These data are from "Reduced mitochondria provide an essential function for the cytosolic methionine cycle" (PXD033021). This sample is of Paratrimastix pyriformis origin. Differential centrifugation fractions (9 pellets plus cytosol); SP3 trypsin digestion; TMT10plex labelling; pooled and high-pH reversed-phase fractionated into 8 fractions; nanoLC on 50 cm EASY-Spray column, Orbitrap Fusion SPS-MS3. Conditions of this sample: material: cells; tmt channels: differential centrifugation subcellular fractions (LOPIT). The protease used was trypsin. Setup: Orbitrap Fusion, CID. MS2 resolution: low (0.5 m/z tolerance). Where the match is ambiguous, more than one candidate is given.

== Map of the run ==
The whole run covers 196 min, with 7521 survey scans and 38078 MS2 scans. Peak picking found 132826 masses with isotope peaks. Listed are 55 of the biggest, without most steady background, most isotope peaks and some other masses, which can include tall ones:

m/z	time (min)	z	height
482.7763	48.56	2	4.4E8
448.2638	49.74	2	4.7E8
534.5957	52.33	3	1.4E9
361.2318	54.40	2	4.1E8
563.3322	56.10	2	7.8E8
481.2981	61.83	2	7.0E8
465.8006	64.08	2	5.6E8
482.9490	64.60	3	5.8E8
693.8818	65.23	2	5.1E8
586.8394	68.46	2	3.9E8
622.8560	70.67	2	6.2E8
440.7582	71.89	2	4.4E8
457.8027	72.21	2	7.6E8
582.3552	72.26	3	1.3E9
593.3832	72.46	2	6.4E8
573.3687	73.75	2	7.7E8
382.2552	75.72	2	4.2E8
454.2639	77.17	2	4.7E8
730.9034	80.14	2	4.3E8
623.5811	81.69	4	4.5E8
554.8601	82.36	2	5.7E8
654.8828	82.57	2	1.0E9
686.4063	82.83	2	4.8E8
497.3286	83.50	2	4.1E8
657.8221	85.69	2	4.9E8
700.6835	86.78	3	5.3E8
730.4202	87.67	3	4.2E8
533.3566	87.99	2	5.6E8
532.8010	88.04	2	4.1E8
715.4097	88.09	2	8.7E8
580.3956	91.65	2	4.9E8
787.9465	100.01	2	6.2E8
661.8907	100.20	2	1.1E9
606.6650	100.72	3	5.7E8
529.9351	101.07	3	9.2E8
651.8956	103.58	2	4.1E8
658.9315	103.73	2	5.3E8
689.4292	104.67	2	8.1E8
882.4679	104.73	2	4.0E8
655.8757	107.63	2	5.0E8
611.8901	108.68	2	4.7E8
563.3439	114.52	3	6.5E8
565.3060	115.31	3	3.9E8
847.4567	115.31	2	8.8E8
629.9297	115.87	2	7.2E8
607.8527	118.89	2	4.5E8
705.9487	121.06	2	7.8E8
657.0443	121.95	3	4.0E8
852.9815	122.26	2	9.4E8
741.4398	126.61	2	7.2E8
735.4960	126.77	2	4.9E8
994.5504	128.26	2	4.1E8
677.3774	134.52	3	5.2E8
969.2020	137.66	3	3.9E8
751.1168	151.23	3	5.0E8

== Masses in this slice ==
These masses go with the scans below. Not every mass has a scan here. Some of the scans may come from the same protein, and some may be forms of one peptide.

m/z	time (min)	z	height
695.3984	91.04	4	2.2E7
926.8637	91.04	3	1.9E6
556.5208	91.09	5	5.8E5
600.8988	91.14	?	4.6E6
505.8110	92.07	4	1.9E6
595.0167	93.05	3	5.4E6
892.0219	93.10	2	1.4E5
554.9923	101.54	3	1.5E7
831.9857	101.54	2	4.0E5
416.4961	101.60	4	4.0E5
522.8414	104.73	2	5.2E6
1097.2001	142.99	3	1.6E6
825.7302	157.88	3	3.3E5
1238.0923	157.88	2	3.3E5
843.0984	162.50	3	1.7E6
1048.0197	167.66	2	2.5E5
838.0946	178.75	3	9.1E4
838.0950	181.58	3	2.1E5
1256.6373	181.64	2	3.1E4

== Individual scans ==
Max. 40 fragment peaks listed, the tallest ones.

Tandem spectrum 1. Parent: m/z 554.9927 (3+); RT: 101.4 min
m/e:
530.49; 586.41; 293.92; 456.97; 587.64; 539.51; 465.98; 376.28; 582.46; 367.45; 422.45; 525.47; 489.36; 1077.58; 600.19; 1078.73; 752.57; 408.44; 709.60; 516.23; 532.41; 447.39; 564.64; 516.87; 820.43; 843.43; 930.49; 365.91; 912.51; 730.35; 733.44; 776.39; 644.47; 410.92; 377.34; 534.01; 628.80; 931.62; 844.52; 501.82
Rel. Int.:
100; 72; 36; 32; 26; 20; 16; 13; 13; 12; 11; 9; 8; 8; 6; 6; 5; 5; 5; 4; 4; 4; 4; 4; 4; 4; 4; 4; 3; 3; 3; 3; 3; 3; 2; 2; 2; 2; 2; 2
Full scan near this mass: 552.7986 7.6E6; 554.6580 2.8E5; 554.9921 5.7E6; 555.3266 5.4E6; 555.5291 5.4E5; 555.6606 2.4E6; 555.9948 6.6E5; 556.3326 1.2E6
Peptide call: (+229.16)-HSEFISFPIK(+229.16)
Estimated probability: 99%
Other contenders: n/a
Source protein: Heat shock cognate protein 80 (PAPYR_10230, A0ABQ8UAM0)
Peak labels: 530.49 (b7-H2O++) | 586.41 (y3) | 293.92 (y3++) | 456.97 (b6-H2O++) | 539.51 (b7++) | 465.98 (b6++) | 376.28 (y1) | 367.45 (y4++) | 422.45 (b5++) | 489.36 (y2) | 1077.58 (b7) | 1078.73 (b7 13C) | 820.43 (y5) | 843.43 (b5) | 930.49 (b6) | 912.51 (b6-H2O) | 730.35 (b4) | 733.44 (y4) | 644.47 (b9++) | 410.92 (y5++) | 377.34 (y1 13C) | 931.62 (b6 13C) | 844.52 (b5 13C)

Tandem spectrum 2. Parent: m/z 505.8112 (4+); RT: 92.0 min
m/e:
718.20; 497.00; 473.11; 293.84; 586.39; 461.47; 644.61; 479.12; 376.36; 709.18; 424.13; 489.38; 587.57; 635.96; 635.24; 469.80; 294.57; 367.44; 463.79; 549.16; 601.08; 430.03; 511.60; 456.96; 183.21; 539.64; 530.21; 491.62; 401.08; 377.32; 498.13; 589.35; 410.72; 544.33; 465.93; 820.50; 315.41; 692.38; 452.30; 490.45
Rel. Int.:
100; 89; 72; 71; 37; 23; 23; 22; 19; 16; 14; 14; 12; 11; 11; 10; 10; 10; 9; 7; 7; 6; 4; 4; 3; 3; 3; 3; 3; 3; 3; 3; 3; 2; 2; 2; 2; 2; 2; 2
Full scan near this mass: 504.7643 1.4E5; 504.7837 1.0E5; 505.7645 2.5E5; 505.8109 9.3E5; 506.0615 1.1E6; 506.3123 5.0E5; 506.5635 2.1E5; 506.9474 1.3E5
Against scan 1, this peptide measures about 357.26 Da heavier. Recurring here: scan 1's y1, y2, y3, y3++, y4++, y5 and y5++. Shifted by that mass, divided by the ion's charge: scan 1's b5++ to 601.08 (b6++ here), b6++ to 644.61 (b7++ here), b7++ to 718.20 (b8++ here).
Peptide call: (+229.16)-K(+229.16)HSEFISFPIK(+229.16)
Estimated probability: 99%
Other contenders: n/a
Source protein: Heat shock cognate protein 80 (PAPYR_10230, A0ABQ8UAM0)
Peak labels: 718.20 (b8++) | 293.84 (y3++) | 586.39 (y3) | 644.61 (b7++) | 376.36 (y1) | 709.18 (b8-H2O++ or y10-NH3++) | 489.38 (y2) | 294.57 (b1++) | 367.44 (y4++) | 601.08 (b6++) | 377.32 (y1 13C) | 410.72 (y5++) | 544.33 (b5++) | 820.50 (y5) | 490.45 (y2 13C)

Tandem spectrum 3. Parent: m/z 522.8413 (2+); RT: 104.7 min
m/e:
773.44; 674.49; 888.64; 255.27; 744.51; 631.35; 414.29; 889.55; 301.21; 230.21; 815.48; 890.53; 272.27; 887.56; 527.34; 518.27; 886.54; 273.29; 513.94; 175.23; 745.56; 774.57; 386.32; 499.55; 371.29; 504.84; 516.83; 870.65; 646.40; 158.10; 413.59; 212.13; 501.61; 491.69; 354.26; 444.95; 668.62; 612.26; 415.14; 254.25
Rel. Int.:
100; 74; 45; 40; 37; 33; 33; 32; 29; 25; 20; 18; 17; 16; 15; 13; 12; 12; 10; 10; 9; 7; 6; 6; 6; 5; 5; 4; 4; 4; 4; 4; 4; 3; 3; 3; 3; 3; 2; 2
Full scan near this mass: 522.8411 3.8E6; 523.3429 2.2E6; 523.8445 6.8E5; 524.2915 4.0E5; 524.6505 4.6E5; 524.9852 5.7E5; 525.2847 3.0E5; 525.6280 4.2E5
Peptide call: (+229.16)-AILFVPR
Estimated probability: 99%
Other contenders: n/a
Source protein: Heat shock cognate protein 80 (PAPYR_10230, A0ABQ8UAM0)
Peak labels: 773.44 (b5) | 674.49 (b4) | 744.51 (y6) | 631.35 (y5) | 414.29 (b2) | 301.21 (b1) | 272.27 (y2) | 527.34 (b3) | 518.27 (y4) | 513.94 (parent-H2O++) | 175.23 (y1) | 745.56 (y6 13C) | 774.57 (b5 13C) | 386.32 (a2) | 371.29 (y3) | 870.65 (b6) | 646.40 (a4) | 158.10 (y1-NH3) | 354.26 (y3-NH3) | 415.14 (b2 13C) | 254.25 (y2-H2O)

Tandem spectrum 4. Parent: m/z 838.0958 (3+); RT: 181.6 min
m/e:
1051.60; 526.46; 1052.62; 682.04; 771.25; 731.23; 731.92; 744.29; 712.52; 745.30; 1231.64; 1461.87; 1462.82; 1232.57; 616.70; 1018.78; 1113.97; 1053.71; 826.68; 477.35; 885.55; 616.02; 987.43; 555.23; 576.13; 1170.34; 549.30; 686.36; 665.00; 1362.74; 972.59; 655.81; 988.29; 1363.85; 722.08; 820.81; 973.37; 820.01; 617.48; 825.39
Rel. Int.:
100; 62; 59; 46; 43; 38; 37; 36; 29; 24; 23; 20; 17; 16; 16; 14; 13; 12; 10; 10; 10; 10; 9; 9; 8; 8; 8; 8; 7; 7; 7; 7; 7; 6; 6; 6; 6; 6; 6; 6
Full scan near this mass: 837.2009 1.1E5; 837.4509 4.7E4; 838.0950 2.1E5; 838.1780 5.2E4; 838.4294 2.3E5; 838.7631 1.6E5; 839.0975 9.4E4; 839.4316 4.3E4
Peptide call: (+229.16)-VLIMDN(+0.98)AEDMVPEYLNFIR
Estimated probability: 90%
Other contenders: n/a
Source protein: Heat shock cognate protein 80 (PAPYR_10230, A0ABQ8UAM0)
Peak labels: 1051.60 (y8) | 526.46 (y8++) | 1052.62 (y8 13C) | 682.04 (b10++) | 771.25 (b12-H2O++) | 731.23 (b11++) | 1231.64 (b9) | 1461.87 (b11) | 1462.82 (b11 13C) | 1232.57 (b9 13C) | 616.70 (b9++) | 987.43 (b7) | 555.23 (b3) | 576.13 (y9++) | 549.30 (y4) | 686.36 (b4) | 1362.74 (b10) | 988.29 (b7 13C) | 1363.85 (b10 13C) | 825.39 (y6)

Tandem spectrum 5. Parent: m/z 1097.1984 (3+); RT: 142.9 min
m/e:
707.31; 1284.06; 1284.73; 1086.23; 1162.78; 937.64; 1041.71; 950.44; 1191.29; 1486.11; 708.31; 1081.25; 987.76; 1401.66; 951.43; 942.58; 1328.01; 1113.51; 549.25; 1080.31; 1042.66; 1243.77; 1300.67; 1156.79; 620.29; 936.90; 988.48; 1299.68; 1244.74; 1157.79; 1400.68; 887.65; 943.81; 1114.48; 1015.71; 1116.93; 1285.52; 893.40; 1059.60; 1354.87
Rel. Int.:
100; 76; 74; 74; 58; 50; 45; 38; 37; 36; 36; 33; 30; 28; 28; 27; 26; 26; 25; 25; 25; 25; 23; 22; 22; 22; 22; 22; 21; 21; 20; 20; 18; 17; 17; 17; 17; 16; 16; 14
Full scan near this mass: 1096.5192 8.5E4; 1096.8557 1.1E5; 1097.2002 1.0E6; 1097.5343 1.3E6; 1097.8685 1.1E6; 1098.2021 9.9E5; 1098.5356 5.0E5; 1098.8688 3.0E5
Peptide call: (+229.16)-VVVSNTLVDSP(+15.99)C(+57.02)C(+57.02)LVTGEYGWSANMER with an M+1 precursor
Estimated probability: 65%
Other contenders: (+229.16)-VVVSNTLVDSPC(+57.02)C(+57.02)LVTGEYGWSANM(+15.99)ER with an M+1 precursor, 5%; (+229.16)-VVVSNTLVDSPC(+57.02)C(+57.02)LVTGEYGWSAN(+0.98)M(+15.99)ER, 5%
Source protein: Heat shock cognate protein 80 (PAPYR_10230, A0ABQ8UAM0), if the peptide is right
Peak labels for the leading candidate: 707.31 (y6) | 1041.71 (b8) | 950.44 (y8) | 708.31 (y6 13C) | 951.43 (y8 13C) | 942.58 (b7) | 1113.51 (y9) | 549.25 (y4) | 1042.66 (b8 13C) | 1243.77 (b10) | 1156.79 (b9) | 620.29 (y5) | 1299.68 (y11) | 1244.74 (b10 13C) | 1400.68 (y12) | 1114.48 (y9 13C) | 893.40 (y7)

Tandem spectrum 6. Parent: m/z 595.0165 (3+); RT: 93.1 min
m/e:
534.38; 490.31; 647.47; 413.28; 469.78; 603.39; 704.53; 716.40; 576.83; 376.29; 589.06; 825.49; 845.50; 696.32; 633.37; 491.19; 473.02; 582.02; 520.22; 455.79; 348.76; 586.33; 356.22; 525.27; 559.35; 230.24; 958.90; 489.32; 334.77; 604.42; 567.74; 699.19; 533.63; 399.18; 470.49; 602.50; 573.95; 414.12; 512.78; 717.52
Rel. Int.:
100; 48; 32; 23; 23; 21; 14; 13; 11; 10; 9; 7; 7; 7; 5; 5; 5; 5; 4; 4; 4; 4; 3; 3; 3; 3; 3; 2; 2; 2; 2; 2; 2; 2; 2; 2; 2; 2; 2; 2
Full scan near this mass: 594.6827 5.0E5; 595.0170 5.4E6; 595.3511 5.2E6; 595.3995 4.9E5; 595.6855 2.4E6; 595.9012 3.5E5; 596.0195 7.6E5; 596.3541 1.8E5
Peptide call: (+229.16)-EVTHELELINK(+229.16)
Estimated probability: 99%
Other contenders: n/a
Source protein: Heat shock cognate protein 80 (PAPYR_10230, A0ABQ8UAM0)
Peak labels: 534.38 (b7++) | 490.31 (y2) | 647.47 (b9++) | 413.28 (b5++) | 469.78 (b6++) | 603.39 (y3) | 704.53 (b10++) | 716.40 (y4) | 376.29 (y1) | 589.06 (parent-H2O+++) | 825.49 (b5) | 845.50 (y5) | 696.32 (b4) | 491.19 (y2 13C) | 348.76 (b4++) | 586.33 (y3-NH3) | 525.27 (b7-H2O++) | 559.35 (b3) | 604.42 (y3 13C) | 717.52 (y4 13C)

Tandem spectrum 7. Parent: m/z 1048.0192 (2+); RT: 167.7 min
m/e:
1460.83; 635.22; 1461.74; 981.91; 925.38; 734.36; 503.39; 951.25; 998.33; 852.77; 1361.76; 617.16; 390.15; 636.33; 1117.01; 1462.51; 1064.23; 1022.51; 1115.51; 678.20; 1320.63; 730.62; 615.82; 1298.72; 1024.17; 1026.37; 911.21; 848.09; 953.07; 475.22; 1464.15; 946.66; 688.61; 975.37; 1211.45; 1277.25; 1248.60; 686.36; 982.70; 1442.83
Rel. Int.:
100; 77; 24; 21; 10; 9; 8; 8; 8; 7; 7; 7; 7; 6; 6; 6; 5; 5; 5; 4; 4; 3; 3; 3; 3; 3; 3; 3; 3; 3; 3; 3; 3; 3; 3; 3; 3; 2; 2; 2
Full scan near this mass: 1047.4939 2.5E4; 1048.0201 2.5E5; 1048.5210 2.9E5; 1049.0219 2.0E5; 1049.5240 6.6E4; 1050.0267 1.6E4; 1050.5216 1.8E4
Peptide call: (+229.16)-VLIMDNAEDMVPEYLN
Estimated probability: 90%
Other contenders: n/a
Source protein: Heat shock cognate protein 80 (PAPYR_10230, A0ABQ8UAM0)
Peak labels: 1460.83 (b11) | 635.22 (y5) | 1461.74 (b11 13C) | 734.36 (y6) | 1361.76 (b10) | 617.16 (y5-H2O) | 636.33 (y5 13C) | 1115.51 (b8) | 686.36 (b4) | 1442.83 (b11-H2O)

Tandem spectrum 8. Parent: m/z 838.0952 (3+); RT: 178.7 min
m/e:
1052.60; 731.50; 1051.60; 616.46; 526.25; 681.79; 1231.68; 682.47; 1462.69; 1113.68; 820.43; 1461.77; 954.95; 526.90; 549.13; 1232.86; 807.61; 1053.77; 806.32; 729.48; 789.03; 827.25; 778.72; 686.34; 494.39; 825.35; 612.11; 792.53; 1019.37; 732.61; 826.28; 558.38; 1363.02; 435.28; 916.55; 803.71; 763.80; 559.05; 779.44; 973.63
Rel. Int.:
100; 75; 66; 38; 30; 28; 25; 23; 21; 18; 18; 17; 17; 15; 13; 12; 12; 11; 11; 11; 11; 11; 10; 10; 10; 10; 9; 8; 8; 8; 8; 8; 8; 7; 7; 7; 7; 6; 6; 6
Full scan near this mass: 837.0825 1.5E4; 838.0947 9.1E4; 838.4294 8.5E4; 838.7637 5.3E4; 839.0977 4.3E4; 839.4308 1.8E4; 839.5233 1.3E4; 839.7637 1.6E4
Same precursor as scan 4, but 3 min earlier. The peaks in common include that scan's b9++, b10++, b11, b11++, y4, y6, y8 and y8++.
Peptide call: (+229.16)-VLIMDN(+0.98)AEDMVPEYLNFIR
Estimated probability: 95%
Other contenders: n/a
Source protein: Heat shock cognate protein 80 (PAPYR_10230, A0ABQ8UAM0)
Peak labels: 731.50 (b11++) | 1051.60 (y8) | 616.46 (b9++) | 526.25 (y8++) | 681.79 (b10++) | 1231.68 (b9) | 1461.77 (b11) | 549.13 (y4) | 1232.86 (b9 13C) | 807.61 (y6-H2O) | 686.34 (b4) | 494.39 (b7++) | 825.35 (y6) | 435.28 (y3) | 916.55 (b6) | 763.80 (y12++) | 559.05 (b8++) | 973.63 (b15-H2O++)

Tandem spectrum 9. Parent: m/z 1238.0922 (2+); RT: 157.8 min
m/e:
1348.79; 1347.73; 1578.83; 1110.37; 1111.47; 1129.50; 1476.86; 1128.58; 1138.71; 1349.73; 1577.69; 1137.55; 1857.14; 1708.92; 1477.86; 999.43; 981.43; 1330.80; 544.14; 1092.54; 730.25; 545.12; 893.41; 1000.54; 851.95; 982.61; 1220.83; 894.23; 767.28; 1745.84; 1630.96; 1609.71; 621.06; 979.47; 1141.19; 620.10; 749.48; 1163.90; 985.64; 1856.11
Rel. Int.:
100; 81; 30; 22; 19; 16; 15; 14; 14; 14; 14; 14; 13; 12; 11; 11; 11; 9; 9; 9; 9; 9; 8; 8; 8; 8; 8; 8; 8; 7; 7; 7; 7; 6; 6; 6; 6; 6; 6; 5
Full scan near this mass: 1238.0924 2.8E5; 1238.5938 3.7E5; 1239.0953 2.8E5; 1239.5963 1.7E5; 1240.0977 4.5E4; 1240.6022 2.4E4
Peptide call: DYEVLFMTEPIDEYSVQQLR
Estimated probability: 90%
Other contenders: n/a
Source protein: Heat shock cognate protein 80 (PAPYR_10230, A0ABQ8UAM0)
Peak labels: 1347.73 (y11) | 1110.37 (b9-H2O) | 1111.47 (b9-H2O 13C) | 1476.86 (y12) | 1128.58 (b9) | 1577.69 (y13) | 1137.55 (y9) | 1708.92 (y14) | 1477.86 (y12 13C) | 999.43 (b8) | 981.43 (b8-H2O) | 1330.80 (y11-NH3) | 544.14 (y4) | 730.25 (y6) | 893.41 (y7) | 1000.54 (b8 13C) | 982.61 (b8-H2O 13C) | 767.28 (b6) | 1745.84 (b14) | 620.10 (b5) | 749.48 (b6-H2O) | 1856.11 (y15)

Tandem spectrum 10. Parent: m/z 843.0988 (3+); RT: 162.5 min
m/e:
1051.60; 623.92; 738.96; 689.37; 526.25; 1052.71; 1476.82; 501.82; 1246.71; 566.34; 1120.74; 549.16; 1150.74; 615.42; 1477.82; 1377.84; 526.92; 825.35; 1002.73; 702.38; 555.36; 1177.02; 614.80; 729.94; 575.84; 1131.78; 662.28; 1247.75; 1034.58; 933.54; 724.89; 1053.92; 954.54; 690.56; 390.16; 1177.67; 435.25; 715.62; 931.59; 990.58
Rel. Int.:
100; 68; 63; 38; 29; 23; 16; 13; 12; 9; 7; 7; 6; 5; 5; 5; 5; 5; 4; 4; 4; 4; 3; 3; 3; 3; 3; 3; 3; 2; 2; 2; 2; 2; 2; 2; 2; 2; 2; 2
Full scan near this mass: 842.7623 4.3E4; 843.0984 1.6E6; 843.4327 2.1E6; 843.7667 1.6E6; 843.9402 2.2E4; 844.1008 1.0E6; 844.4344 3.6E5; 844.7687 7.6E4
Compared with scan 4, this peptide measures about 15.01 Da heavier. Shared peaks include scan 4's b3, y6, y8, y8++ and y9++. Shifted by that mass, divided by the ion's charge: that scan's b7 to 1002.73, b9 to 1246.71, b9++ to 623.92, b10 to 1377.84, b10++ to 689.37.
Peptide call: (+229.16)-VLIM(+15.99)DNAEDMVPEYLNFIR
Estimated probability: 99%
Other contenders: n/a
Source protein: Heat shock cognate protein 80 (PAPYR_10230, A0ABQ8UAM0)
Peak labels: 1051.60 (y8) | 623.92 (b9++) | 738.96 (b11++) | 689.37 (b10++) | 526.25 (y8++) | 1052.71 (y8 13C) | 1476.82 (b11) | 501.82 (b7++) | 1246.71 (b9) | 566.34 (b8++) | 1120.74 (b17++) | 1150.74 (y9) | 1477.82 (b11 13C) | 1377.84 (b10) | 825.35 (y6) | 1002.73 (b7) | 702.38 (b4) | 555.36 (b3) | 1177.02 (b18++) | 614.80 (b9-H2O++) | 729.94 (b11-H2O++) | 575.84 (y9++) | 1131.78 (b8) | 662.28 (y5) | 1247.75 (b9 13C) | 933.54 (b14++) | 954.54 (y7) | 435.25 (y3) | 931.59 (b6)

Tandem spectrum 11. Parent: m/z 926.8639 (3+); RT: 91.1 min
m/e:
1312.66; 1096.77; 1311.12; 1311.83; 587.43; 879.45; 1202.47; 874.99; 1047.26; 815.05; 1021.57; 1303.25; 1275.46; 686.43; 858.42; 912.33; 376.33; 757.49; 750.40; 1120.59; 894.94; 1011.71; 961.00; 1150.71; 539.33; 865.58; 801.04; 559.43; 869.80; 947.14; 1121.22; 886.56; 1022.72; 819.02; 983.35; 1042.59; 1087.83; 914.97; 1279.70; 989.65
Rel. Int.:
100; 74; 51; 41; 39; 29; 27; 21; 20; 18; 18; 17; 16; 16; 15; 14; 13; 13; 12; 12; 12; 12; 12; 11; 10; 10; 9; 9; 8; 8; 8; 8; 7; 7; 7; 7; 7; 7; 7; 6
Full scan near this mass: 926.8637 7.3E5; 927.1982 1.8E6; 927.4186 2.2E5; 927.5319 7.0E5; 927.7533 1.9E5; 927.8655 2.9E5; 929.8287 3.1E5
Peptide call: (+229.16)-K(+229.16)PEEVTK(+229.16)EEYTAFYK(+229.16)
Estimated probability: 99%
Other contenders: n/a
Source protein: Heat shock cognate protein 80 (PAPYR_10230, A0ABQ8UAM0)
Peak labels: 1096.77 (y14++) | 587.43 (b1) | 879.45 (b9++) | 1202.47 (b14++) | 1047.26 (b12++) | 815.05 (b8++) | 1021.57 (y6) | 686.43 (y3) | 858.42 (y5) | 376.33 (y1) | 757.49 (y4) | 750.40 (b7++) | 1120.59 (b13++) | 1011.71 (b11++) | 961.00 (b10++) | 1150.71 (y7) | 539.33 (y2) | 559.43 (a1) | 869.80 (y10++) | 1022.72 (y6 13C) | 819.02 (y9++) | 983.35 (y12++) | 1087.83 (y14-H2O++) | 1279.70 (y8)

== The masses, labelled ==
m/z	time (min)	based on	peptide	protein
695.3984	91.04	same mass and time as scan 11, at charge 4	(+229.16)-K(+229.16)PEEVTK(+229.16)EEYTAFYK(+229.16)	Heat shock cognate protein 80 (A0ABQ8UAM0)
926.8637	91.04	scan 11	(+229.16)-K(+229.16)PEEVTK(+229.16)EEYTAFYK(+229.16)	Heat shock cognate protein 80 (A0ABQ8UAM0)
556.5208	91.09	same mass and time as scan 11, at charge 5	(+229.16)-K(+229.16)PEEVTK(+229.16)EEYTAFYK(+229.16)	Heat shock cognate protein 80 (A0ABQ8UAM0)
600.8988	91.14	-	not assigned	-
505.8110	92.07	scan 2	(+229.16)-K(+229.16)HSEFISFPIK(+229.16)	Heat shock cognate protein 80 (A0ABQ8UAM0)
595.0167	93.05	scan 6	(+229.16)-EVTHELELINK(+229.16)	Heat shock cognate protein 80 (A0ABQ8UAM0)
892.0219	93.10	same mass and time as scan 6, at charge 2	(+229.16)-EVTHELELINK(+229.16)	Heat shock cognate protein 80 (A0ABQ8UAM0)
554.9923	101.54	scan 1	(+229.16)-HSEFISFPIK(+229.16)	Heat shock cognate protein 80 (A0ABQ8UAM0)
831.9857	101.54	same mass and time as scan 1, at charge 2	(+229.16)-HSEFISFPIK(+229.16)	Heat shock cognate protein 80 (A0ABQ8UAM0)
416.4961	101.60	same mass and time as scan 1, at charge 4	(+229.16)-HSEFISFPIK(+229.16)	Heat shock cognate protein 80 (A0ABQ8UAM0)
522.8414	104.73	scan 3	(+229.16)-AILFVPR	Heat shock cognate protein 80 (A0ABQ8UAM0)
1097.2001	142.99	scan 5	(+229.16)-VVVSNTLVDSP(+15.99)C(+57.02)C(+57.02)LVTGEYGWSANMER with an M+1 precursor (uncertain)	Heat shock cognate protein 80 (A0ABQ8UAM0), if the peptide is right
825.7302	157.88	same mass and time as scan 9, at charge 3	DYEVLFMTEPIDEYSVQQLR	Heat shock cognate protein 80 (A0ABQ8UAM0)
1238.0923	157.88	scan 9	DYEVLFMTEPIDEYSVQQLR	Heat shock cognate protein 80 (A0ABQ8UAM0)
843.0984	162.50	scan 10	(+229.16)-VLIM(+15.99)DNAEDMVPEYLNFIR	Heat shock cognate protein 80 (A0ABQ8UAM0)
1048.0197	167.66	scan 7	(+229.16)-VLIMDNAEDMVPEYLN	Heat shock cognate protein 80 (A0ABQ8UAM0)
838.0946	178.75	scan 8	(+229.16)-VLIMDN(+0.98)AEDMVPEYLNFIR	Heat shock cognate protein 80 (A0ABQ8UAM0)
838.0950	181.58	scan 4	(+229.16)-VLIMDN(+0.98)AEDMVPEYLNFIR	Heat shock cognate protein 80 (A0ABQ8UAM0)
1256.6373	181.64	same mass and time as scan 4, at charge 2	(+229.16)-VLIMDN(+0.98)AEDMVPEYLNFIR	Heat shock cognate protein 80 (A0ABQ8UAM0)

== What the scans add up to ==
- Scans 1, 2, 3, 4, 6, 7, 8, 9, 10 and 11: 8 peptides of Heat shock cognate protein 80 (PAPYR_10230, A0ABQ8UAM0). These scans cover residues 200-210, 259-269, 277-291, 316-322, 345-363 and 492-511 of its 721 residues. Scan 5 may belong here too.